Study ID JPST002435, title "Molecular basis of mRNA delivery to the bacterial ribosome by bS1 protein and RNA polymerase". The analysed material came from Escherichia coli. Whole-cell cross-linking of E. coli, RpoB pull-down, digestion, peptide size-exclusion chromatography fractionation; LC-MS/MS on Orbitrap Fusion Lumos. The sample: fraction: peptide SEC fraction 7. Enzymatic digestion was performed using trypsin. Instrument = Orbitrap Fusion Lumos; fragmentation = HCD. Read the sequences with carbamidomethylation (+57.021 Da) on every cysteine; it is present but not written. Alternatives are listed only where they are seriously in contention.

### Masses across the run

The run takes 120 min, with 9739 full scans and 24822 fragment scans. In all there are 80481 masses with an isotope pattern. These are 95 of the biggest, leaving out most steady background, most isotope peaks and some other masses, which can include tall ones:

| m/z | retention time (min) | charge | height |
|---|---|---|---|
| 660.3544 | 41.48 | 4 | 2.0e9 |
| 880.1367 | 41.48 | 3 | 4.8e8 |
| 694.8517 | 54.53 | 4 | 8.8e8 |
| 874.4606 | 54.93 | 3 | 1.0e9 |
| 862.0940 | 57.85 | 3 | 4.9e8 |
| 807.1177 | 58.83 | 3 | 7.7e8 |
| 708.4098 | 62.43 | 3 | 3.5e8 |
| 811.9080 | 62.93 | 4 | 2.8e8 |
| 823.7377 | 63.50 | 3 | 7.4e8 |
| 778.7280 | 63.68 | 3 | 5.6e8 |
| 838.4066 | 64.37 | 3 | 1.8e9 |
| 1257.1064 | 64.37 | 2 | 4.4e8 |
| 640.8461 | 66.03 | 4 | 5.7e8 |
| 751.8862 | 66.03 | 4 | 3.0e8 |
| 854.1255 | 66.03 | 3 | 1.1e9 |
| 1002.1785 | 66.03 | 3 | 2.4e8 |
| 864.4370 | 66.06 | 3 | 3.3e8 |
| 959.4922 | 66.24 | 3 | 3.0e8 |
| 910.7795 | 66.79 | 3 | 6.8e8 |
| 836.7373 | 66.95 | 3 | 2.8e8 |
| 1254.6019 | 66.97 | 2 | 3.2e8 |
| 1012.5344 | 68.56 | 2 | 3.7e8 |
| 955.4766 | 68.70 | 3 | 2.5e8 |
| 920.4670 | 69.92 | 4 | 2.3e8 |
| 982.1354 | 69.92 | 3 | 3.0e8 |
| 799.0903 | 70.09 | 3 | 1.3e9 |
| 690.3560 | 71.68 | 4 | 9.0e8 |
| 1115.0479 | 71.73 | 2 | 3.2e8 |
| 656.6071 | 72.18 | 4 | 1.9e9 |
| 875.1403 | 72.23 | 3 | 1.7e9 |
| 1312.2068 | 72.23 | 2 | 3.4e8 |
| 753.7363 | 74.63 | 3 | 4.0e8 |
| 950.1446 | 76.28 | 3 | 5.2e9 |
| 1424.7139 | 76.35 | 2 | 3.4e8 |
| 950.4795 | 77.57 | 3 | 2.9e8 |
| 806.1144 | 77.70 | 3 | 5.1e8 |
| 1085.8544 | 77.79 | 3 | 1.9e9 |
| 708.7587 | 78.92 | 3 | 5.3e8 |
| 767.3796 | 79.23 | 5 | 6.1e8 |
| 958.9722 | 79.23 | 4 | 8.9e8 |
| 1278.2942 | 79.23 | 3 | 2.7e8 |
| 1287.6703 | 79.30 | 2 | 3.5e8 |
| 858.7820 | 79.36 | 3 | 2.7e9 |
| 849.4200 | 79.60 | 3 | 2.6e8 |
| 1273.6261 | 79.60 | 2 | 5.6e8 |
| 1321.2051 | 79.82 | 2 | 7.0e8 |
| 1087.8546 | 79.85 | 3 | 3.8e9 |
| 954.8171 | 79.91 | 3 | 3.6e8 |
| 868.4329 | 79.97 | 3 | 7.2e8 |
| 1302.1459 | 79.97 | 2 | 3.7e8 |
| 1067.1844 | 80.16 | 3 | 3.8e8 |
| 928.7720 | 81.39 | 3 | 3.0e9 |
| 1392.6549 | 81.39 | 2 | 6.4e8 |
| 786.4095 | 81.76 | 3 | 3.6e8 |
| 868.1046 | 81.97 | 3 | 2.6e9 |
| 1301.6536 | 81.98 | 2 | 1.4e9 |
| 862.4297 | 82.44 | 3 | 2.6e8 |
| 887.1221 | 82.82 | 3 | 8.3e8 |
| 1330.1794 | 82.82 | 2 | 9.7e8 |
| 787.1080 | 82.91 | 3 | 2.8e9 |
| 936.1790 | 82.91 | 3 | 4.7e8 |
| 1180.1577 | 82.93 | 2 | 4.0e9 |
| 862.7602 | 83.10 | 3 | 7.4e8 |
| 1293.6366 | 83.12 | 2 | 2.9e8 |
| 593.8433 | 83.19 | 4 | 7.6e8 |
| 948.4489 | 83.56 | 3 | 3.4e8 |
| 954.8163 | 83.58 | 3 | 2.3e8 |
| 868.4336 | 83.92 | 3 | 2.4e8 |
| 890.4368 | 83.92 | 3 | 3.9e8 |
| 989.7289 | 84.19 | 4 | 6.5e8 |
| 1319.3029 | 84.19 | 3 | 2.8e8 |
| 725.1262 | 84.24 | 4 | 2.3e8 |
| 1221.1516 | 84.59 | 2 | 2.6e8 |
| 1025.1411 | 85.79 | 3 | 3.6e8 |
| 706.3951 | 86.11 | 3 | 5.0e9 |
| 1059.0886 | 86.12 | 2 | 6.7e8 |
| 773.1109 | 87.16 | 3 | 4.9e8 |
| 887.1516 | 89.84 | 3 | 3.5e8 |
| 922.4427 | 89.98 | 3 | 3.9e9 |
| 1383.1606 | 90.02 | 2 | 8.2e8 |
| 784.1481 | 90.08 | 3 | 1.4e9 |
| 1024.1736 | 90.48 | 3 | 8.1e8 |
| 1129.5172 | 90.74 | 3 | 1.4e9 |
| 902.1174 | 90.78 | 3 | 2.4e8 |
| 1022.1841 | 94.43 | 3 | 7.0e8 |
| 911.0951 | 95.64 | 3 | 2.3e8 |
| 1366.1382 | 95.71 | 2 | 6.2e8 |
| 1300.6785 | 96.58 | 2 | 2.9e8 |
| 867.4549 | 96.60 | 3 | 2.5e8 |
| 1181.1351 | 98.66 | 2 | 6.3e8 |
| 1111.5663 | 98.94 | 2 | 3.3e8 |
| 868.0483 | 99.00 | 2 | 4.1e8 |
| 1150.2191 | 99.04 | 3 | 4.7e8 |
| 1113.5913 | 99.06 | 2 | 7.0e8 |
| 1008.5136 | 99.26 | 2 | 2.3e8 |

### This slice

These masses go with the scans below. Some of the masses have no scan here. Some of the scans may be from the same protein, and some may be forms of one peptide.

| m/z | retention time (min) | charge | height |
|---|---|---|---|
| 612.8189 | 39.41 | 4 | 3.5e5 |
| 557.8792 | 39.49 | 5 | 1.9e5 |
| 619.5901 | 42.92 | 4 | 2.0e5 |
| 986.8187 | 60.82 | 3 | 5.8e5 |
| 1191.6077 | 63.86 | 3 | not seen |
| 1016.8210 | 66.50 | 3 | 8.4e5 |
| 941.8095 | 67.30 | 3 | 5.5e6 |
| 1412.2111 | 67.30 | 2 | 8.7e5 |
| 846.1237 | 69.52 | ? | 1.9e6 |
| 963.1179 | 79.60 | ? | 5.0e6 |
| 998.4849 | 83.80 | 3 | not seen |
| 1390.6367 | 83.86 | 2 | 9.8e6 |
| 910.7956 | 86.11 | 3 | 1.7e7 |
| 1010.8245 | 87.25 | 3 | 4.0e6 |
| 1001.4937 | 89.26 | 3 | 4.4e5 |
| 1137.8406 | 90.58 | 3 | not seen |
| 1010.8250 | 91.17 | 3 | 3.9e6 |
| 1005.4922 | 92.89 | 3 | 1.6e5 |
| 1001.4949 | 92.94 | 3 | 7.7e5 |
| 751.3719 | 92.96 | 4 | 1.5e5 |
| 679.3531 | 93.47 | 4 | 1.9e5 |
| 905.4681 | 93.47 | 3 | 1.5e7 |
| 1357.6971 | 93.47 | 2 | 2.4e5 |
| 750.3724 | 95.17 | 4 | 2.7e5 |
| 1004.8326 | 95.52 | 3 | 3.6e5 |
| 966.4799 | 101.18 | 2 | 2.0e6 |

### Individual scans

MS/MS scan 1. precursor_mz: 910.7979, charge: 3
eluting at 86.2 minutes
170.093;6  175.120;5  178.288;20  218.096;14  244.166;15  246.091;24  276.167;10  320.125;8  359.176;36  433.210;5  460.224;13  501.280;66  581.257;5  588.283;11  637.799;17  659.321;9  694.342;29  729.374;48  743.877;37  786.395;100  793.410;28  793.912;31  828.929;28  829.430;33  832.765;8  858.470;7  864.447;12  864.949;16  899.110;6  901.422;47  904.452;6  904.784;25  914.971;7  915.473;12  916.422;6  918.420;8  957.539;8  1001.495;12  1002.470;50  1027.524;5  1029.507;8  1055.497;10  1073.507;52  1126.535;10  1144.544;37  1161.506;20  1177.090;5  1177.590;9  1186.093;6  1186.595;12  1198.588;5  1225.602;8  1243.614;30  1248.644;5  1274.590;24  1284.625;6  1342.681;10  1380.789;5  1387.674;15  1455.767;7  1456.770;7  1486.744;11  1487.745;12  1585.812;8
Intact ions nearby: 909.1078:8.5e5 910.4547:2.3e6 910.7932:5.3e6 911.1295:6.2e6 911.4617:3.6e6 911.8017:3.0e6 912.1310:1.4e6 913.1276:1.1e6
Marked peaks: 175.120 is y1 +R; 276.167 is y2 +T; 501.280 is y4 +PQ; 729.374 is y6 +PM; 786.395 is y7 +G; 901.422 is y8 +D; 1002.470 is y9 +T; 1073.507 is y10 +A; 1144.544 is y11 +A; 1243.614 is y12 +V; 1342.681 is y13 +V; 1455.767 is y14 +L; 1186.093 is y24(2+); 246.091 is b2 +NM; 359.176 is b3 +I; 460.224 is b4 +T; 588.283 is b6 +GA; 659.321 is b7 +A; 918.420 is b9 +QM; 1161.506 is b12 +DGA; 1274.590 is b13 +I; 1387.674 is b14 +L; 1486.744 is b15 +V; 1585.812 is b16 +V; 1055.497 is y10-H2O; 1126.535 is y11-H2O; 1225.602 is y12-H2O; 1177.090 is y24-H2O(2+); 1177.590 is y24-NH3(2+); 218.096 is a2; 904.452 is parent-H2O(3+); 904.784 is parent-NH3(3+); 1186.595 is y24(2+)+i; 1456.770 is y14+i; 1487.745 is b15+i
Assignment: NMITGAAQMDGAILVVAATDGPMPQTR picked at isotope +1 (prob. 0.90)

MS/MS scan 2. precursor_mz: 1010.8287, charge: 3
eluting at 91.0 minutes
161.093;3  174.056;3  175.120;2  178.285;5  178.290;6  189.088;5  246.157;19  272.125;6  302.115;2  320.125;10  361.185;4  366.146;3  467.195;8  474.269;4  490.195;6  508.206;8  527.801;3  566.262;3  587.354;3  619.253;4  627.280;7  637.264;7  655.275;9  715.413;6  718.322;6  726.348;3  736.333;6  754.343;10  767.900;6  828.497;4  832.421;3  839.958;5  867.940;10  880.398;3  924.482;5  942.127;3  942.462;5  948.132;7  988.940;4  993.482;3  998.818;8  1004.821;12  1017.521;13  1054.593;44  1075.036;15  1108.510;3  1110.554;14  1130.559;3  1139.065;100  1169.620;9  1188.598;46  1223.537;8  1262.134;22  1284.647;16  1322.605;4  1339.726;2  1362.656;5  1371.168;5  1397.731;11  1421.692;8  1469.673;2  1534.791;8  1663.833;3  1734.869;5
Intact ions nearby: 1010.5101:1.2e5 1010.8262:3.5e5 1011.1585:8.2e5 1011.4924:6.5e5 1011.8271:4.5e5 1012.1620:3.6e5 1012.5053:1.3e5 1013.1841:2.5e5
Marked peaks: 175.120 is y1 +R; 246.157 is y2 +A; 361.185 is y3 +D; 474.269 is y4 +I; 587.354 is y5 +I; 715.413 is y6 +Q; 828.497 is y7 +I; 1054.593 is y9 +PE; 527.801 is y9(2+); 1169.620 is y10 +D; 1284.647 is y11 +D; 1397.731 is y12 +I; 1534.791 is y13 +H; 767.900 is y13(2+); 1663.833 is y14 +E; 832.421 is y14(2+); 1734.869 is y15 +A; 867.940 is y15(2+); 924.482 is y16(2+) +L; 1017.521 is y17(2+) +W; 1075.036 is y18(2+) +D; 1110.554 is y19(2+) +A; 1139.065 is y20(2+) +G; 1188.598 is y21(2+) +V; 1262.134 is y22(2+) +F; 1371.168 is y23(2+) +W(diox); 1421.692 is y24(2+) +T; 948.132 is y24(3+); 189.088 is b2 +ST; 508.206 is b4 +TW(diox); 655.275 is b5 +F; 754.343 is b6 +V; 988.940 is b17(2+); 1130.559 is y20-NH3(2+); 1362.656 is y23-NH3(2+); 272.125 is b3-H2O; 490.195 is b4-H2O; 637.264 is b5-H2O; 736.333 is b6-H2O; 161.093 is a2; 627.280 is a5; 726.348 is a6; 1004.821 is parent-H2O(3+); 302.115 is internal DW; 320.125 is internal TW(diox); 366.146 is internal W(diox)F; 467.195 is internal TW(diox)F; 566.262 is internal TW(diox)FV
Assignment: STTW(diox)FVGADWLAEHIDDPEIQIIDAR (prob. 0.90)

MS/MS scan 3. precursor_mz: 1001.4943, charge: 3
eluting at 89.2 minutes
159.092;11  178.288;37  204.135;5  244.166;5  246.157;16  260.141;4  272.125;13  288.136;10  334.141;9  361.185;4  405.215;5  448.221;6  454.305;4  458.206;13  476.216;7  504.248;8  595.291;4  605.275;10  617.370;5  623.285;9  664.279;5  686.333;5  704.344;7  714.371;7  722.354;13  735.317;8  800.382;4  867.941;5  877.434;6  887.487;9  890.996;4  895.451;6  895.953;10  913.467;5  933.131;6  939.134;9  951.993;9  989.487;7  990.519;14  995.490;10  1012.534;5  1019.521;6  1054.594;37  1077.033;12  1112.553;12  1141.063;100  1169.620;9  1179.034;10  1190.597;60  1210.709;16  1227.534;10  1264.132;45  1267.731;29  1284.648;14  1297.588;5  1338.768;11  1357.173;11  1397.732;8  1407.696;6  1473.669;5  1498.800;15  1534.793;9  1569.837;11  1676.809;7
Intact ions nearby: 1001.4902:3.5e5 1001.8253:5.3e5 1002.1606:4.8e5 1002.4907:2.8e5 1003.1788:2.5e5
Relative to scan 2, the neutral mass is about 28.00 Da lighter. Recurring here: that scan's y2, y3, y9, y10, y11, y12, y13 and y15(2+). Shifted by that mass, divided by the ion's charge: that scan's y23(2+) to 1357.173, y24(2+) to 1407.696.
Marked peaks: 246.157 is y2 +AR; 361.185 is y3 +D; 1054.594 is y9; 1169.620 is y10 +D; 1284.648 is y11 +D; 1397.732 is y12 +I; 1534.793 is y13 +H; 867.941 is y15(2+) +AE; 1019.521 is y17(2+) +W(kyn)L; 1077.033 is y18(2+) +D; 1112.553 is y19(2+) +A; 1141.063 is y20(2+) +G; 1190.597 is y21(2+) +V; 1264.132 is y22(2+) +F; 1357.173 is y23(2+) +W; 1407.696 is y24(2+) +T; 476.216 is b4; 623.285 is b5 +F; 722.354 is b6 +V; 272.125 is b3-H2O; 458.206 is b4-H2O; 605.275 is b5-H2O; 704.344 is b6-H2O; 448.221 is a4; 595.291 is a5; 995.490 is parent-H2O(3+); 260.141 is internal TW-CO; 288.136 is internal TW; 504.248 is internal W(kyn)LAE; 159.092 is imm(W)
Assignment: STTWFVGADW(kyn)LAEHIDDPEIQIIDAR (prob. 0.85)

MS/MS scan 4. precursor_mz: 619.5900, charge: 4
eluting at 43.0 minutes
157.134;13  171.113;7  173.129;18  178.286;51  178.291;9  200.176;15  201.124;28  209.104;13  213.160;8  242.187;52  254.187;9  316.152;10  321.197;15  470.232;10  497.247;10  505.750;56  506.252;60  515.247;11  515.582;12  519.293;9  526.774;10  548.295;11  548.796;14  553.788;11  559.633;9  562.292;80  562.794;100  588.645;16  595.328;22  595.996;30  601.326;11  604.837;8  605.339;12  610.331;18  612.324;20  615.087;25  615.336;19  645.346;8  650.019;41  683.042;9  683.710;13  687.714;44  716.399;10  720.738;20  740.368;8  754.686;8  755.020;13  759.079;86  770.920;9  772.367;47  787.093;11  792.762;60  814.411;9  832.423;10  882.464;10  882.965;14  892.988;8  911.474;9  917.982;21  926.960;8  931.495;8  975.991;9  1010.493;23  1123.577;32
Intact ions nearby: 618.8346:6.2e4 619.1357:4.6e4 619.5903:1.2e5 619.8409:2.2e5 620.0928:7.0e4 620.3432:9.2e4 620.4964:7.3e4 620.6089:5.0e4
Marked peaks: 321.197 is y6(2+); 559.633 is y15(3+); 882.464 is y16(2+) +S; 588.645 is y16(3+); 612.324 is y17(3+) +A; 650.019 is y18(3+) +L; 687.714 is y19(3+) +L; 720.738 is y20(3+) +V; 759.079 is y21(3+) +D; 792.762 is y22(3+) +T; 201.124 is b2 +VT; 316.152 is b3 +D; 917.982 is b17(2+); 173.129 is a2; 615.087 is parent-H2O(4+); 615.336 is parent-NH3(4+); 882.965 is y16(2+)+i
Assignment: VTDVLLASHE(me)NTAQIIDARPAAR (prob. 0.20) / VTDVLLASHENTAQIID(me)ARPAAR (prob. 0.10)

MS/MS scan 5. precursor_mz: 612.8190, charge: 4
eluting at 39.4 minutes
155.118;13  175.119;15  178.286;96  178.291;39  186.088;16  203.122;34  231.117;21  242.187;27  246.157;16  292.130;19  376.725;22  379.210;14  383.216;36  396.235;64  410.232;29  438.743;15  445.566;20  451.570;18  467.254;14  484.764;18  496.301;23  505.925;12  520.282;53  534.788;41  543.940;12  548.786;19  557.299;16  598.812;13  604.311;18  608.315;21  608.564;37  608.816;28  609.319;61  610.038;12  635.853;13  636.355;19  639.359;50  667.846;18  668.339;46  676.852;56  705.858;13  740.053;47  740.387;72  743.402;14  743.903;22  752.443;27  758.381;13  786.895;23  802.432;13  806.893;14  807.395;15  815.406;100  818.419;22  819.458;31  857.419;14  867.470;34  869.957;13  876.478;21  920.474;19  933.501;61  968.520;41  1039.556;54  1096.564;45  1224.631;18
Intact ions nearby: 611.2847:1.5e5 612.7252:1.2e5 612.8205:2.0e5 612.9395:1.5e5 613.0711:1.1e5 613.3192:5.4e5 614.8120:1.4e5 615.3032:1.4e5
Marked peaks: 175.119 is y1 +R; 246.157 is y2 +A; 383.216 is y3 +H; 496.301 is y4 +I; 639.359 is y5 +E(me); 752.443 is y6 +I; 376.725 is y6(2+); 867.470 is y7 +D; 968.520 is y8 +T; 484.764 is y8(2+); 1039.556 is y9 +A; 520.282 is y9(2+); 676.852 is y12(2+) +QGQ; 451.570 is y12(3+); 758.381 is y13(2+) +Y; 505.925 is y13(3+); 786.895 is y14(2+) +G; 815.406 is y15(2+) +G; 543.940 is y15(3+); 920.474 is y17(2+) +PL; 740.053 is y20(3+) +IHQ; 231.117 is b2 +VM; 609.319 is b5 +IHQ; 819.458 is b7 +PL; 410.232 is b7(2+); 876.478 is b8 +G; 438.743 is b8(2+); 933.501 is b9 +G; 467.254 is b9(2+); 1096.564 is b10 +Y; 548.786 is b10(2+); 1224.631 is b11 +Q; 667.846 is y12-H2O(2+); 668.339 is y12-NH3(2+); 806.893 is y15-NH3(2+); 802.432 is b7-NH3; 203.122 is a2; 608.315 is parent-H2O(4+); 608.564 is parent-NH3(4+); 186.088 is internal QG; 292.130 is internal YQ; 379.210 is internal IHQ; 608.816 is parent-NH3(4+)+i; 740.387 is y20(3+)+i; 807.395 is y15-NH3(2+)+i
Assignment: VMIHQPLGGYQGQATDIE(me)IHAR (prob. 0.90)

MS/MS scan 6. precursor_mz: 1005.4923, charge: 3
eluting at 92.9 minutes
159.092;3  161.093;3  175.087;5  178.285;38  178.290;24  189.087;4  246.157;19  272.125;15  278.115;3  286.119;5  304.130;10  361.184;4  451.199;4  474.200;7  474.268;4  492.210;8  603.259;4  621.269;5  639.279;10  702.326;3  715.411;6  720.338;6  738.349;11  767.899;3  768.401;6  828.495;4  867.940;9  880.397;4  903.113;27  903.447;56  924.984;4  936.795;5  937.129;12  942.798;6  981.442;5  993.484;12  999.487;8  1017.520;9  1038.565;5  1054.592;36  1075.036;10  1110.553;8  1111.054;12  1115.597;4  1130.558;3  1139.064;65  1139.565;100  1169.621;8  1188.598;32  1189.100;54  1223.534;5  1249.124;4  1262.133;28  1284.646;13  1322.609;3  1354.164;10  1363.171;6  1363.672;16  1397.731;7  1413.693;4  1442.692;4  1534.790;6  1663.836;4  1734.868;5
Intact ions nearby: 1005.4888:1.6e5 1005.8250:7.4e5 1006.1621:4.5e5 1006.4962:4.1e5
Compared with scan 3, this peptide measures about 11.99 Da heavier. Recurring here: scan 3's y2, y3, y9, y10, y11, y12, y13 and y15(2+). Moved by the same mass, divided by the ion's charge: that scan's y23(2+) to 1363.171, y24(2+) to 1413.693.
Marked peaks: 246.157 is y2 +AR; 361.184 is y3 +D; 474.268 is y4 +I; 715.411 is y6 +QI; 828.495 is y7 +I; 1054.592 is y9 +PE; 1169.621 is y10 +D; 1284.646 is y11 +D; 1397.731 is y12 +I; 1534.790 is y13 +H; 767.899 is y13(2+); 1663.836 is y14 +E; 1734.868 is y15 +A; 867.940 is y15(2+); 1017.520 is y17(2+) +WL; 1075.036 is y18(2+) +D; 1110.553 is y19(2+) +A; 1139.064 is y20(2+) +G; 1188.598 is y21(2+) +V; 1262.133 is y22(2+) +F; 1363.171 is y23(2+) +W(ox); 1413.693 is y24(2+) +T; 942.798 is y24(3+); 189.087 is b2 +ST; 492.210 is b4 +TW(ox); 639.279 is b5 +F; 738.349 is b6 +V; 981.442 is b9 +GAD; 1130.558 is y20-NH3(2+); 1354.164 is y23-H2O(2+); 272.125 is b3-H2O; 474.200 is b4-H2O; 621.269 is b5-H2O; 720.338 is b6-H2O; 161.093 is a2; 999.487 is parent-H2O(3+); 286.119 is internal TW(ox)-H2O; 304.130 is internal TW(ox); 451.199 is internal TW(ox)F; 159.092 is imm(W); 1111.054 is y19(2+)+i; 1139.565 is y20(2+)+i; 1189.100 is y21(2+)+i; 1363.672 is y23(2+)+i
Assignment: STTW(ox)FVGADWLAEHIDDPEIQIIDAR (prob. 0.90)

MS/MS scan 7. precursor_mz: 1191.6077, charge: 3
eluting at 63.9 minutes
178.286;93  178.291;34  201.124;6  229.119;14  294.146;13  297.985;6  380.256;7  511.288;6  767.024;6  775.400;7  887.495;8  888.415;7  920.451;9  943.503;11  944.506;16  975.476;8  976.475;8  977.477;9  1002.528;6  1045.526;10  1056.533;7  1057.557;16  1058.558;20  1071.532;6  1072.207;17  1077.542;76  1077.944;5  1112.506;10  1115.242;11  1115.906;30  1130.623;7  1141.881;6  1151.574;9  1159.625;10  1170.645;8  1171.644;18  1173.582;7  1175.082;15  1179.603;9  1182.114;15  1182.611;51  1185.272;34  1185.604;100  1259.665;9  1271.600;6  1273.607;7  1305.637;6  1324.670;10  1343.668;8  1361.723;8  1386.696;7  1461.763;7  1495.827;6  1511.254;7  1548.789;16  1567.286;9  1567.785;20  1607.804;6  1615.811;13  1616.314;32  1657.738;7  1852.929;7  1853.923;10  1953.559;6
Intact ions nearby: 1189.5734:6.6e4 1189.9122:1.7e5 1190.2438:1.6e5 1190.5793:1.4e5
Marked peaks: 887.495 is y7; 1002.528 is y8 +D; 1130.623 is y9 +K; 1259.665 is y10 +E; 1461.763 is y12 +TT; 1548.789 is y13 +S; 1567.286 is y26(2+); 1615.811 is y27(2+) +P; 1077.542 is y27(3+); 1115.242 is y28(3+) +L; 229.119 is b2 +EV; 920.451 is b15(2+); 201.124 is a2; 1185.272 is parent-H2O(3+); 1185.604 is parent-NH3(3+); 1567.785 is y26(2+)+i; 1616.314 is y27(2+)+i
Assignment: EVLPPQHNCLHQLWSALSTTEKDQLEQITR picked at isotope +1 (prob. 0.40) / EVLPPQHN(deam)CLHQLWSALSTTEKDQLEQITR (prob. 0.30) / EVLPPQHNCLHQ(deam)LWSALSTTEKDQLEQITR (prob. 0.10)

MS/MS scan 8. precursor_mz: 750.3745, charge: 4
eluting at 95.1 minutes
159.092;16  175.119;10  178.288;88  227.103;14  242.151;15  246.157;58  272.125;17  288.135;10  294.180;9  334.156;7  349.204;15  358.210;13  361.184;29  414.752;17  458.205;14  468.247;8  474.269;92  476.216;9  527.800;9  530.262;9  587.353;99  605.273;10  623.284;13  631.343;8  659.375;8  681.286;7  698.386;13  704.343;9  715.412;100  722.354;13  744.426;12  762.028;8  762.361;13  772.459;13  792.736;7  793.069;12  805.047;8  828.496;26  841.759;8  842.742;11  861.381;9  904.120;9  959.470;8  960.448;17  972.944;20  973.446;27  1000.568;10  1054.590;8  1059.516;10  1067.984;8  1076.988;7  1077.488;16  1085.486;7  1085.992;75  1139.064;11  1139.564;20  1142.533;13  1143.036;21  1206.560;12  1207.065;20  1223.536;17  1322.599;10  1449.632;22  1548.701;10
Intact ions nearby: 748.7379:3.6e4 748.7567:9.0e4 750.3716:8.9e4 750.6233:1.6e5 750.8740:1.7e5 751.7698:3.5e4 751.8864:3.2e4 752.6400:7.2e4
Relative to scan 3, the neutral mass is about 3.99 Da lighter. Recurring here: that scan's b4, b5, b6, y2, y3 and y9. Shifted by that mass, divided by the ion's charge: that scan's y20(2+) to 1139.064.
Marked peaks: 175.119 is y1 +R; 246.157 is y2 +A; 361.184 is y3 +D; 474.269 is y4 +I; 587.353 is y5 +I; 294.180 is y5(2+); 715.412 is y6 +Q; 358.210 is y6(2+); 828.496 is y7 +I; 414.752 is y7(2+); 1054.590 is y9 +PE; 527.800 is y9(2+); 1139.064 is y20(2+); 792.736 is y21(3+) +V; 841.759 is y22(3+) +F; 476.216 is b4; 623.284 is b5 +F; 722.354 is b6 +V; 972.944 is b17(2+); 1085.992 is b19(2+) +PE; 1142.533 is b20(2+) +I; 1206.560 is b21(2+) +Q; 698.386 is y6-NH3; 349.204 is y6-H2O(2+); 272.125 is b3-H2O; 458.205 is b4-H2O; 605.273 is b5-H2O; 704.343 is b6-H2O; 1076.988 is b19-H2O(2+); 227.103 is internal PE; 242.151 is internal IQ; 288.135 is internal TW; 334.156 is internal WF; 468.247 is internal PEIQ; 159.092 is imm(W); 793.069 is y21(3+)+i; 973.446 is b17(2+)+i; 1077.488 is b19-H2O(2+)+i; 1139.564 is y20(2+)+i; 1143.036 is b20(2+)+i; 1207.065 is b21(2+)+i
Assignment: STTWFVGADWLAEHIDDPEIQIIDAR (prob. 0.90)

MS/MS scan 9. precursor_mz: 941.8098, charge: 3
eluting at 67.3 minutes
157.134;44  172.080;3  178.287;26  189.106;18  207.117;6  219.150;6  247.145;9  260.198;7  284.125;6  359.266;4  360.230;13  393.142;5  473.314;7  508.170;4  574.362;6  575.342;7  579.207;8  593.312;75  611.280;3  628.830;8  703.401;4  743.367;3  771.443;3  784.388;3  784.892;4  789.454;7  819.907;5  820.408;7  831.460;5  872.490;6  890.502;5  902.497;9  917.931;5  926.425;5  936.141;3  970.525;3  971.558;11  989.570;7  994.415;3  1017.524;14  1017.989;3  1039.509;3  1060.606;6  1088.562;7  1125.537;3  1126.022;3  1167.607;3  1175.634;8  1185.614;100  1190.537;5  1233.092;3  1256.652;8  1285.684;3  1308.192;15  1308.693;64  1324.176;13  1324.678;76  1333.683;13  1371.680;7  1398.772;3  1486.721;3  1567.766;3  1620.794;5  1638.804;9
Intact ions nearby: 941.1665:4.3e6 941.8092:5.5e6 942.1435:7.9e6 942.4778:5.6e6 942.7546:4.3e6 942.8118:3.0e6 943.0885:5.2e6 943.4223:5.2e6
Marked peaks: 260.198 is y2 +LK; 359.266 is y3 +V; 575.342 is y5 +SE; 703.401 is y6 +Q; 831.460 is y7 +Q; 902.497 is y8 +A; 1017.524 is y9 +D; 1088.562 is y10 +A; 1185.614 is y11 +P; 593.312 is y11(2+); 1256.652 is y12 +A; 628.830 is y12(2+); 1371.680 is y13 +D; 743.367 is y14(2+) +N; 917.931 is y17(2+) +ADY; 1017.989 is y19(2+) +TV; 1125.537 is y22(2+) +SGA; 247.145 is b2 +FV; 360.230 is b3 +L; 473.314 is b4 +L; 574.362 is b5 +T; 789.454 is b8 +SGA; 890.502 is b9 +T; 989.570 is b10 +V; 1060.606 is b11 +A; 1175.634 is b12 +D; 1567.766 is b15 +YND; 1638.804 is b16 +A; 1167.607 is y11-H2O; 771.443 is b8-H2O; 872.490 is b9-H2O; 971.558 is b10-H2O; 1620.794 is b16-H2O; 219.150 is a2; 936.141 is parent-NH3(3+); 284.125 is internal DAP; 393.142 is internal DYN; 508.170 is internal DYND; 611.280 is internal PADAQQ
Assignment: FVLLTSGATVADYNDAPADAQQSEVLK (prob. 0.99)

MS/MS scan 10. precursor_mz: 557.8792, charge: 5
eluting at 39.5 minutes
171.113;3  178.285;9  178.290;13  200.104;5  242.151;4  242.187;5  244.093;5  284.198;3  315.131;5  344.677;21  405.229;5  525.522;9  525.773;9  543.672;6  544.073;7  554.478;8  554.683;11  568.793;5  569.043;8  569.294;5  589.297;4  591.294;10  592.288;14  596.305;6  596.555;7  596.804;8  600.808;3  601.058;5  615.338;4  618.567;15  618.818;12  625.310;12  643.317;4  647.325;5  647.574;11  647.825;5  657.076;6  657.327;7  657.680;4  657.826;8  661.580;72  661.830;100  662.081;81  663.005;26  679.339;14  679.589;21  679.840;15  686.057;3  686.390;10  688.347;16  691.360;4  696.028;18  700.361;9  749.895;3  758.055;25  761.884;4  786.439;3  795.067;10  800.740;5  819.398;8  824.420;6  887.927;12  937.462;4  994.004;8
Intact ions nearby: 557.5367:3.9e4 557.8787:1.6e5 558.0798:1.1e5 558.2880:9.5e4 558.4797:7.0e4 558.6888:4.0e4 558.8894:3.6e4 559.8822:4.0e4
Marked peaks: 589.297 is y5; 761.884 is y13(2+); 819.398 is y14(2+) +D; 887.927 is y15(2+) +H; 592.288 is y15(3+); 937.462 is y16(2+) +V; 625.310 is y16(3+); 994.004 is y17(2+) +L; 663.005 is y17(3+); 696.028 is y18(3+) +V; 758.055 is y19(3+) +W; 800.740 is y20(3+) +Q; 824.420 is y21(3+) +A; 543.672 is y24(5+) +AGD; 200.104 is b3 +AAG; 315.131 is b4 +D; 554.478 is parent-NH3(5+); 244.093 is internal AGD; 554.683 is parent-NH3(5+)+i
Assignment: AAGDAQWVLVHDAARPCLHQDDLAR (prob. 0.90)

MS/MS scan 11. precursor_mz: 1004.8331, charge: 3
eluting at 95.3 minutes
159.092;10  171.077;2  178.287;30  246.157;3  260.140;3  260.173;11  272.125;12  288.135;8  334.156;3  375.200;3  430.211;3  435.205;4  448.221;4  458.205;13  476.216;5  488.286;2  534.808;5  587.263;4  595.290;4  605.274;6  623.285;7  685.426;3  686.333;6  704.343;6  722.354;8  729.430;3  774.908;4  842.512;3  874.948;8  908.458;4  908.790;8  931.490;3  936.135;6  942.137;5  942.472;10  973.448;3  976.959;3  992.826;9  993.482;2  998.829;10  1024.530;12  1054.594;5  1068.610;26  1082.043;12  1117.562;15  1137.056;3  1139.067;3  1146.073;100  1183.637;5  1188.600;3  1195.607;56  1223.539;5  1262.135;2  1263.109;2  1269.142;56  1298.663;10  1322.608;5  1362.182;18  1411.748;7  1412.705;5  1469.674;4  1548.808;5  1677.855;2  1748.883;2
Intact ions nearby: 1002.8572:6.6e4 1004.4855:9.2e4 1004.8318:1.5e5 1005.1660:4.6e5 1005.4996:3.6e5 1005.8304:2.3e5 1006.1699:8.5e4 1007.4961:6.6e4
Against scan 8, the neutral mass is about 14.01 Da heavier. The peaks in common include scan 8's b4, b5, b6 and y2. Shifted by that mass: that scan's y3 to 375.200, y4 to 488.286, y6 to 729.430, y7 to 842.512, y9 to 1068.610.
Marked peaks: 246.157 is y2 +AR; 375.200 is y3 +D(me); 488.286 is y4 +I; 729.430 is y6 +QI; 842.512 is y7 +I; 1068.610 is y9 +PE; 534.808 is y9(2+); 1183.637 is y10 +D; 1298.663 is y11 +D; 1411.748 is y12 +I; 1548.808 is y13 +H; 774.908 is y13(2+); 1677.855 is y14 +E; 1748.883 is y15 +A; 874.948 is y15(2+); 931.490 is y16(2+) +L; 1024.530 is y17(2+) +W; 1082.043 is y18(2+) +D; 1117.562 is y19(2+) +A; 1146.073 is y20(2+) +G; 1195.607 is y21(2+) +V; 1269.142 is y22(2+) +F; 1362.182 is y23(2+) +W; 908.458 is y23(3+); 1412.705 is y24(2+) +T; 942.137 is y24(3+); 476.216 is b4; 623.285 is b5 +F; 722.354 is b6 +V; 1263.109 is b22(2+); 171.077 is b2-H2O; 272.125 is b3-H2O; 458.205 is b4-H2O; 605.274 is b5-H2O; 704.343 is b6-H2O; 448.221 is a4; 595.290 is a5; 998.829 is parent-H2O(3+); 260.140 is internal TW-CO; 288.135 is internal TW; 334.156 is internal WF; 435.205 is internal TWF; 159.092 is imm(W); 908.790 is y23(3+)+i; 942.472 is y24(3+)+i
Assignment: STTWFVGADWLAEHIDDPEIQIID(me)AR (prob. 0.70) / STTWFVGADWLAEHIDDPEIQIIDAR(me) (prob. 0.20)

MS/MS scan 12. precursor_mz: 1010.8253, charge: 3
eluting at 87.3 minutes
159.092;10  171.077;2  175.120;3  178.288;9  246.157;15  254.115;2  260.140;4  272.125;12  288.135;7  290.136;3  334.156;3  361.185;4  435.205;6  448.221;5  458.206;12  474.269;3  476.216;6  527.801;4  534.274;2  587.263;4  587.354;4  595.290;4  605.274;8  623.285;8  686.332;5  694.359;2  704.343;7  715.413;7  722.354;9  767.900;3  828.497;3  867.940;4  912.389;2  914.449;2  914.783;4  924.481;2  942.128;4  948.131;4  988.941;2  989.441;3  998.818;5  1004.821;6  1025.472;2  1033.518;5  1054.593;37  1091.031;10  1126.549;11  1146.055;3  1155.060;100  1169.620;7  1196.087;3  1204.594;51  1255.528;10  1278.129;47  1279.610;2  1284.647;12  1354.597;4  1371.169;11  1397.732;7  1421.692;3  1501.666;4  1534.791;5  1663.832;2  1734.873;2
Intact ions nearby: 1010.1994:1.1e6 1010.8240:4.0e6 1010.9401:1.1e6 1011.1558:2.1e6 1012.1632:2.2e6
Same precursor as scan 2, but 4 min earlier. A modification may sit on another residue here, which would move the fragments between the two sites. The peaks in common include scan 2's y13(2+), y14, y15, y15(2+), y16(2+), y23(2+), y24(2+) and y24(3+).
Marked peaks: 175.120 is y1 +R; 246.157 is y2 +A; 361.185 is y3 +D; 474.269 is y4 +I; 587.354 is y5 +I; 715.413 is y6 +Q; 828.497 is y7 +I; 1054.593 is y9 +PE; 527.801 is y9(2+); 1169.620 is y10 +D; 1284.647 is y11 +D; 1397.732 is y12 +I; 1534.791 is y13 +H; 767.900 is y13(2+); 1663.832 is y14 +E; 1734.873 is y15 +A; 867.940 is y15(2+); 924.481 is y16(2+) +L; 1033.518 is y17(2+) +W(diox); 1091.031 is y18(2+) +D; 1126.549 is y19(2+) +A; 1155.060 is y20(2+) +G; 1204.594 is y21(2+) +V; 1278.129 is y22(2+) +F; 1371.169 is y23(2+) +W; 914.449 is y23(3+); 1421.692 is y24(2+) +T; 948.131 is y24(3+); 290.136 is b3 +STT; 476.216 is b4 +W; 623.285 is b5 +F; 722.354 is b6 +V; 988.941 is b17(2+); 1146.055 is y20-H2O(2+); 1196.087 is y21-NH3(2+); 171.077 is b2-H2O; 272.125 is b3-H2O; 458.206 is b4-H2O; 605.274 is b5-H2O; 704.343 is b6-H2O; 448.221 is a4; 595.290 is a5; 694.359 is a6; 1004.821 is parent-H2O(3+); 260.140 is internal TW-CO; 288.135 is internal TW; 334.156 is internal WF; 435.205 is internal TWF; 534.274 is internal TWFV; 159.092 is imm(W); 914.783 is y23(3+)+i; 989.441 is b17(2+)+i
Assignment: STTWFVGADW(diox)LAEHIDDPEIQIIDAR (prob. 0.90)

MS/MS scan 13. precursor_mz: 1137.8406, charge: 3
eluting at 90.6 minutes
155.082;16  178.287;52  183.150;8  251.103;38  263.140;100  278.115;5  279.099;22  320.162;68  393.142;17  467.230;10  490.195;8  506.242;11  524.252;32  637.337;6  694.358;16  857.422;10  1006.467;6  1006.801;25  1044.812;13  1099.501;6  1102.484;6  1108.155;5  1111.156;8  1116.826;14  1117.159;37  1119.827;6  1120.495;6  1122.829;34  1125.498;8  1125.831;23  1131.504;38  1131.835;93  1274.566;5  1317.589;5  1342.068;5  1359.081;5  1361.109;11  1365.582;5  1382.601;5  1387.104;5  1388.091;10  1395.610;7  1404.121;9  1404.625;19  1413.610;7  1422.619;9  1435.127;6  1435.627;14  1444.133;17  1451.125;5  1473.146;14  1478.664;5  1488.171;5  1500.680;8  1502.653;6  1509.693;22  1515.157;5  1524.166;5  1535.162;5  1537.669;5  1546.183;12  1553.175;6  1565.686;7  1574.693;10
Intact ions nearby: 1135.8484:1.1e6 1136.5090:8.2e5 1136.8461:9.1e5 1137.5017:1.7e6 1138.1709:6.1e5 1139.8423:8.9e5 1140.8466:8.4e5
Marked peaks: -
Assignment: no confident match

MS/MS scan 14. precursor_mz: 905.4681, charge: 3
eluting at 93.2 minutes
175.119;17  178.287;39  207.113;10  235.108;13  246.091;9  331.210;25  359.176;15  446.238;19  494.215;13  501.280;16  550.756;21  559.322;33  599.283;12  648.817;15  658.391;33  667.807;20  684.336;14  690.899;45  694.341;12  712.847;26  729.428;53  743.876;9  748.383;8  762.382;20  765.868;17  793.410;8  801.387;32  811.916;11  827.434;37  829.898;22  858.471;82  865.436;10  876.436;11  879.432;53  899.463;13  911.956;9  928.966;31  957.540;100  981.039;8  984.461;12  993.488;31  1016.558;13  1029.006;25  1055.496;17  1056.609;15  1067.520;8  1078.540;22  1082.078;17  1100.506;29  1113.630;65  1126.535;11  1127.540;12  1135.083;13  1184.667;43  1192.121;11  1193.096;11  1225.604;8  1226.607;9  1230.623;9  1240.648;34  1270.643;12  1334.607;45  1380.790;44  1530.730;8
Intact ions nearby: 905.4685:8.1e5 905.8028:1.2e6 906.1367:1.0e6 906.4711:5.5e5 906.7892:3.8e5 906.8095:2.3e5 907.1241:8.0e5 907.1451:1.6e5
Marked peaks: 175.119 is y1 +R; 331.210 is y3 +GV; 446.238 is y4 +D; 559.322 is y5 +I; 658.391 is y6 +V; 729.428 is y7 +A; 858.471 is y8 +E; 957.540 is y9 +V; 1056.609 is y10 +V; 1113.630 is y11 +G; 1184.667 is y12 +A; 1380.790 is y14 +PV; 690.899 is y14(2+); 981.039 is y19(2+); 1016.558 is y20(2+) +A; 1082.078 is y21(2+) +M; 1192.121 is y23(2+) +GY; 1240.648 is y24(2+) +P; 827.434 is y24(3+); 235.108 is b2 +FS; 1334.607 is b12; 667.807 is b12(2+); 1530.730 is b14 +PV; 765.868 is b14(2+); 801.387 is b15(2+) +A; 829.898 is b16(2+) +G; 879.432 is b17(2+) +V; 928.966 is b18(2+) +V; 993.488 is b19(2+) +E; 1029.006 is b20(2+) +A; 1078.540 is b21(2+) +V; 1135.083 is b22(2+) +I; 1270.643 is b25(2+) +DGV; 207.113 is a2; 899.463 is parent-H2O(3+)
Assignment: FSPGYMAMAHQLPVAGVVEAVIDGVR (prob. 0.99)

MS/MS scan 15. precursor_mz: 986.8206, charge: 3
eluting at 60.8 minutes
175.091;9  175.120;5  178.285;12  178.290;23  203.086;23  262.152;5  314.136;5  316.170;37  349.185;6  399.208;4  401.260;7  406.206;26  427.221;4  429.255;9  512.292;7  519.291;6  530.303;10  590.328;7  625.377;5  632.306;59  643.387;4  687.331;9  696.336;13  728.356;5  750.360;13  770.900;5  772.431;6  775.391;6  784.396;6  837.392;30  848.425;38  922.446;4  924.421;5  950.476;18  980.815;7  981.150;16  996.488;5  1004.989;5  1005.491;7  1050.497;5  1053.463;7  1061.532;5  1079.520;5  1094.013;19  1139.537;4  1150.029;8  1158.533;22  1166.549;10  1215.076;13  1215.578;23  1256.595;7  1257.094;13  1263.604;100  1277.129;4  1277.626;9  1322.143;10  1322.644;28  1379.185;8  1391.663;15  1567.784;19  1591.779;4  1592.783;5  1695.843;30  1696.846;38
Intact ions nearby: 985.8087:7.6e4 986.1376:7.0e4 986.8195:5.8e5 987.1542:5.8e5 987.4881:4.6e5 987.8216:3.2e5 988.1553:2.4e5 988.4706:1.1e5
Marked peaks: 175.120 is y1 +R; 262.152 is y2 +S; 349.185 is y3 +S; 406.206 is y4 +G; 519.291 is y5 +L; 590.328 is y6 +A; 750.360 is y7 +C; 837.392 is y8 +S; 950.476 is y9 +L; 1079.520 is y10 +E; 1166.549 is y11 +S; 1263.604 is y12 +P; 632.306 is y12(2+); 1391.663 is y13 +Q; 696.336 is y13(2+); 1591.779 is y15 +SI; 1050.497 is y19(2+); 1094.013 is y20(2+) +S; 1158.533 is y21(2+) +E; 1215.076 is y22(2+) +L; 1322.143 is y24(2+) +IT; 203.086 is b2 +MA; 316.170 is b3 +L; 429.255 is b4 +I; 530.303 is b5 +T; 643.387 is b6 +L; 772.431 is b7 +E; 1567.784 is b14; 784.396 is b14(2+); 1695.843 is b15 +Q; 848.425 is b15(2+); 1004.989 is b18(2+) +PSE; 1061.532 is b19(2+) +L; 1277.129 is b23(2+); 687.331 is y13-H2O(2+); 1150.029 is y21-NH3(2+); 1256.595 is y23-H2O(2+); 1257.094 is y23-NH3(2+); 512.292 is b5-H2O; 625.377 is b6-H2O; 775.391 is b14-H2O(2+); 175.091 is a2; 401.260 is a4; 980.815 is parent-H2O(3+); 981.150 is parent-NH3(3+); 314.136 is internal PSE; 427.221 is internal PSEL; 1005.491 is b18(2+)+i; 1215.578 is y22(2+)+i; 1277.626 is b23(2+)+i; 1322.644 is y24(2+)+i; 1592.783 is y15+i; 1696.846 is b15+i
Assignment: MALITLESQENHSIQPSELSCALGSSR (prob. 0.99)

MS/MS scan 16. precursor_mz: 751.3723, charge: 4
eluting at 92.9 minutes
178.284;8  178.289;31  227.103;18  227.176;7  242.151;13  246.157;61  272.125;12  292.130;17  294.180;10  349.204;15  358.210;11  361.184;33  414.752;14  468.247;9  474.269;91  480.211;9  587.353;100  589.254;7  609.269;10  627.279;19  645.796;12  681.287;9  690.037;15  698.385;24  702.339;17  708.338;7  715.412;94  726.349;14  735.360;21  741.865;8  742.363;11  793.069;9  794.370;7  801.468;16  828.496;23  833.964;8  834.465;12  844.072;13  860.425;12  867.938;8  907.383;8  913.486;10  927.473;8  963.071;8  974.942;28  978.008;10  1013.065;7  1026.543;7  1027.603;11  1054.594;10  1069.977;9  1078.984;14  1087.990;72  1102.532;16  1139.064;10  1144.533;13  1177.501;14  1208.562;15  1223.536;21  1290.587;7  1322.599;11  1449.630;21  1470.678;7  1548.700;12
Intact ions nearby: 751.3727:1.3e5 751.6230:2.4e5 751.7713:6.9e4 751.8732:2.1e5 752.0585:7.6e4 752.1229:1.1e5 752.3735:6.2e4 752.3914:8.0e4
Marked peaks: 246.157 is y2 +AR; 361.184 is y3 +D; 474.269 is y4 +I; 587.353 is y5 +I; 294.180 is y5(2+); 715.412 is y6 +Q; 358.210 is y6(2+); 828.496 is y7 +I; 414.752 is y7(2+); 1054.594 is y9 +PE; 867.938 is y15(2+); 1139.064 is y20(2+); 480.211 is b4; 627.279 is b5 +F; 726.349 is b6 +V; 974.942 is b17(2+); 1087.990 is b19(2+) +PE; 1144.533 is b20(2+) +I; 1208.562 is b21(2+) +Q; 698.385 is y6-NH3; 349.204 is y6-H2O(2+); 272.125 is b3-H2O; 609.269 is b5-H2O; 708.338 is b6-H2O; 794.370 is b14-H2O(2+); 1078.984 is b19-H2O(2+); 227.103 is internal PE; 227.176 is internal II; 242.151 is internal IQ; 292.130 is internal TW(kyn); 468.247 is internal PEIQ
Assignment: STTW(kyn)FVGADWLAEHIDDPEIQIIDAR (prob. 0.40)

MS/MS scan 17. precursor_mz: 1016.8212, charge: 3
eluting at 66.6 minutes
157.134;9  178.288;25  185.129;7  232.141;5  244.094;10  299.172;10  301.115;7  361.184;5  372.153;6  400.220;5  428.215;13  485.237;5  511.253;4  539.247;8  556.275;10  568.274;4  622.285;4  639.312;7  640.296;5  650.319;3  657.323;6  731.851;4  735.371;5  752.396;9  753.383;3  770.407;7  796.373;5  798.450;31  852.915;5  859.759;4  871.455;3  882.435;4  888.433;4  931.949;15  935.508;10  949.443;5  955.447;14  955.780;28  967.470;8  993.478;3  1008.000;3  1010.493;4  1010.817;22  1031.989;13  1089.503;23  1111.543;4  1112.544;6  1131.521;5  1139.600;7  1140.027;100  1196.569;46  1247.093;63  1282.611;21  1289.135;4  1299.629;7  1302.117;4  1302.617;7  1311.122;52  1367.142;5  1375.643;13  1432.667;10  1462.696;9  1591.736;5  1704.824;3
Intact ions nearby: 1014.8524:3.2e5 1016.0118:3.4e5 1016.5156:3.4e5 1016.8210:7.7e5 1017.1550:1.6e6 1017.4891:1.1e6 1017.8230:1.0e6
Marked peaks: 232.141 is y2 +GR; 361.184 is y3 +E; 798.450 is y7; 935.508 is y8 +H; 1139.600 is y10 +GF; 1299.629 is y11 +C; 650.319 is y11(2+); 1462.696 is y12 +Y; 731.851 is y12(2+); 1591.736 is y13 +E; 796.373 is y13(2+); 1704.824 is y14 +L; 852.915 is y14(2+); 888.433 is y15(2+) +A; 931.949 is y16(2+) +S; 967.470 is y17(2+) +A; 1031.989 is y18(2+) +E; 1089.503 is y19(2+) +D; 1140.027 is y20(2+) +T; 1196.569 is y21(2+) +I; 1247.093 is y22(2+) +T; 1282.611 is y23(2+) +A; 1311.122 is y24(2+) +G; 1375.643 is y25(2+) +E; 1432.667 is y26(2+) +N; 955.447 is y26(3+); 185.129 is b2 +AL; 299.172 is b3 +N; 428.215 is b4 +E; 485.237 is b5 +G; 556.275 is b6 +A; 657.323 is b7 +T; 770.407 is b8 +I; 871.455 is b9 +T; 1131.521 is y20-NH3(2+); 1302.117 is y24-H2O(2+); 1302.617 is y24-NH3(2+); 1367.142 is y25-NH3(2+); 539.247 is b6-NH3; 639.312 is b7-H2O; 640.296 is b7-NH3; 752.396 is b8-H2O; 753.383 is b8-NH3; 157.134 is a2; 400.220 is a4; 1010.817 is parent-H2O(3+); 244.094 is internal NE; 301.115 is internal NEG; 372.153 is internal NEGA; 955.780 is y26(3+)+i
Assignment: ALNEGATITDEASALEYCGFHPQLVEGR (prob. 0.99)

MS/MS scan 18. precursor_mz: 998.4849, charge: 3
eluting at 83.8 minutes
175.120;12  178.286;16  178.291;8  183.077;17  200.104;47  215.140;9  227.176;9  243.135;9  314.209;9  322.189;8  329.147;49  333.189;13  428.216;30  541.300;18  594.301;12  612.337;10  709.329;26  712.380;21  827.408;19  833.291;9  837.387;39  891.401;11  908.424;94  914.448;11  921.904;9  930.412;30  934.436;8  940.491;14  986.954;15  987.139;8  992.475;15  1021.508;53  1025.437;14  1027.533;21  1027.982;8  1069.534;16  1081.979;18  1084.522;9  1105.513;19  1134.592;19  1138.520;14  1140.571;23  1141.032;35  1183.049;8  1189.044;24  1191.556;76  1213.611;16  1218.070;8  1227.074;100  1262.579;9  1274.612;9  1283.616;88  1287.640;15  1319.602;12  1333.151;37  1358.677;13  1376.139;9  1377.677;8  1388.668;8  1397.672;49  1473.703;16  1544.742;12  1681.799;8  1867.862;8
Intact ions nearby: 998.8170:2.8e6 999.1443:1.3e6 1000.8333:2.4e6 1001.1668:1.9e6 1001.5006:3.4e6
Marked peaks: 175.120 is y1 +R; 322.189 is y2 +F; 712.380 is y5 +YNI; 827.408 is y6 +D; 940.491 is y7 +L; 1069.534 is y8 +E; 1140.571 is y9 +A; 1287.640 is y10 +F; 1358.677 is y11 +A; 1473.703 is y12 +D; 1544.742 is y13 +A; 1681.799 is y14 +H; 1867.862 is y16 +AD; 934.436 is y16(2+); 1105.513 is y19(2+) +NEV; 1141.032 is y20(2+) +A; 1191.556 is y21(2+) +T; 1227.074 is y22(2+) +A; 1283.616 is y23(2+) +L; 1333.151 is y24(2+) +V; 1397.672 is y25(2+) +E; 200.104 is b2 +AQ; 329.147 is b3 +E; 428.216 is b4 +V; 541.300 is b5 +L; 612.337 is b6 +A; 1183.049 is y21-NH3(2+); 1218.070 is y22-H2O(2+); 1274.612 is y23-H2O(2+); 1388.668 is y25-H2O(2+); 183.077 is b2-NH3; 992.475 is parent-H2O(3+); 215.140 is internal EL-CO; 243.135 is internal EL
Assignment: AQEVLATANEVADHADAFAELDYNIFR (prob. 0.99)

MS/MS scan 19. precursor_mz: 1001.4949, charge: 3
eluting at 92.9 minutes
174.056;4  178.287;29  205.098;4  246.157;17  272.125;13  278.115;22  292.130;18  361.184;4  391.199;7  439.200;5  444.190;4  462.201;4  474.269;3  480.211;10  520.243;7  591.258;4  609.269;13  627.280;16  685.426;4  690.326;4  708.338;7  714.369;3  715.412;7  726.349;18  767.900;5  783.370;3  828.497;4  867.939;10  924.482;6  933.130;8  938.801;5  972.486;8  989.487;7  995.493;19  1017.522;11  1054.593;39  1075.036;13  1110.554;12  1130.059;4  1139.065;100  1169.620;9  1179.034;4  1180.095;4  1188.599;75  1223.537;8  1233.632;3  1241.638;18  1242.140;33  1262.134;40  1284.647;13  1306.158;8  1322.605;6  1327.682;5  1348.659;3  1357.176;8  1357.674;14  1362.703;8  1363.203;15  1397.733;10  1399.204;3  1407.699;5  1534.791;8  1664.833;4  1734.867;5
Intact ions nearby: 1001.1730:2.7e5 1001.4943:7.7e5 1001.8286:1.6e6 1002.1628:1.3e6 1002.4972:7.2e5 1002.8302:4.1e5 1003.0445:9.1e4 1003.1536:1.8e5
The same precursor as scan 3, but 4 min later. A modification may sit on another residue here, which would move the fragments between the two sites. Shared peaks include that scan's y9, y10, y11, y12, y13, y15(2+), y23(2+) and y24(2+).
Marked peaks: 246.157 is y2 +AR; 361.184 is y3 +D; 474.269 is y4 +I; 715.412 is y6 +QI; 828.497 is y7 +I; 1054.593 is y9 +PE; 1169.620 is y10 +D; 1284.647 is y11 +D; 1397.733 is y12 +I; 1534.791 is y13 +H; 767.900 is y13(2+); 1734.867 is y15 +AE; 867.939 is y15(2+); 924.482 is y16(2+) +L; 1017.522 is y17(2+) +W; 1075.036 is y18(2+) +D; 1110.554 is y19(2+) +A; 1139.065 is y20(2+) +G; 1188.599 is y21(2+) +V; 1262.134 is y22(2+) +F; 1357.176 is y23(2+) +W(kyn); 1407.699 is y24(2+) +T; 938.801 is y24(3+); 972.486 is y25(3+) +T; 480.211 is b4; 627.280 is b5 +F; 726.349 is b6 +V; 783.370 is b7 +G; 1130.059 is y20-H2O(2+); 1180.095 is y21-NH3(2+); 1348.659 is y23-NH3(2+); 272.125 is b3-H2O; 462.201 is b4-H2O; 609.269 is b5-H2O; 708.338 is b6-H2O; 995.493 is parent-H2O(3+); 292.130 is internal TW(kyn); 439.200 is internal TW(kyn)F; 1357.674 is y23(2+)+i
Assignment: STTW(kyn)FVGADWLAEHIDDPEIQIIDAR (prob. 0.90)

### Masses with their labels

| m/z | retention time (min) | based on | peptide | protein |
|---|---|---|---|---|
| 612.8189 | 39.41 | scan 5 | VMIHQPLGGYQGQATDIE(me)IHAR | clpP |
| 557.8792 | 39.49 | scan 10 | AAGDAQWVLVHDAARPCLHQDDLAR | ispD |
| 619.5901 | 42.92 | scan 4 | VTDVLLASHE(me)NTAQIIDARPAAR (only a guess) | sseA, if the peptide is right |
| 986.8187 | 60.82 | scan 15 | MALITLESQENHSIQPSELSCALGSSR | mprA |
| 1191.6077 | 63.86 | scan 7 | EVLPPQHNCLHQLWSALSTTEKDQLEQITR picked at isotope +1 (only a guess) | mprA, if the peptide is right |
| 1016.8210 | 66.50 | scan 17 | ALNEGATITDEASALEYCGFHPQLVEGR | ispD |
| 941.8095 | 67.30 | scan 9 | FVLLTSGATVADYNDAPADAQQSEVLK | ileS |
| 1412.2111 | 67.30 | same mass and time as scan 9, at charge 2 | FVLLTSGATVADYNDAPADAQQSEVLK | ileS |
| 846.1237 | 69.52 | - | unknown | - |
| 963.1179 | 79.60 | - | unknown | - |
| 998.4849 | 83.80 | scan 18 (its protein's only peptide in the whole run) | AQEVLATANEVADHADAFAELDYNIFR | fadR (rests on one peptide) |
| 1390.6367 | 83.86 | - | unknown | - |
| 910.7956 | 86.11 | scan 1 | NMITGAAQMDGAILVVAATDGPMPQTR picked at isotope +1 | tufA |
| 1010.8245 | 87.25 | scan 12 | STTWFVGADW(diox)LAEHIDDPEIQIIDAR | sseA |
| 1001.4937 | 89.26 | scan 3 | STTWFVGADW(kyn)LAEHIDDPEIQIIDAR | sseA |
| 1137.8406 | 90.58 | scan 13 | unknown | - |
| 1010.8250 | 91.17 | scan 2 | STTW(diox)FVGADWLAEHIDDPEIQIIDAR | sseA |
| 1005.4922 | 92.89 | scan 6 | STTW(ox)FVGADWLAEHIDDPEIQIIDAR | sseA |
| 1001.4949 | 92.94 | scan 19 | STTW(kyn)FVGADWLAEHIDDPEIQIIDAR | sseA |
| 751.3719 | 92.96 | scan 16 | STTW(kyn)FVGADWLAEHIDDPEIQIIDAR (only a guess) | sseA, if the peptide is right |
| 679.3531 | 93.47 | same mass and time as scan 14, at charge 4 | FSPGYMAMAHQLPVAGVVEAVIDGVR | add |
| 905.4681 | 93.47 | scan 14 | FSPGYMAMAHQLPVAGVVEAVIDGVR | add |
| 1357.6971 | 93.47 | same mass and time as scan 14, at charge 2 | FSPGYMAMAHQLPVAGVVEAVIDGVR | add |
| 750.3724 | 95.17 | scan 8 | STTWFVGADWLAEHIDDPEIQIIDAR | sseA |
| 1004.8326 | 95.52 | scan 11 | STTWFVGADWLAEHIDDPEIQIID(me)AR (site uncertain) | sseA |
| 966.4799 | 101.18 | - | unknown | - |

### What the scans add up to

- Scans 10 and 17: 2 peptides of 2-C-methyl-D-erythritol 4-phosphate cytidylyltransferase (ispD, Q46893). These scans cover residues 95-119 and 181-208 of its 236 residues.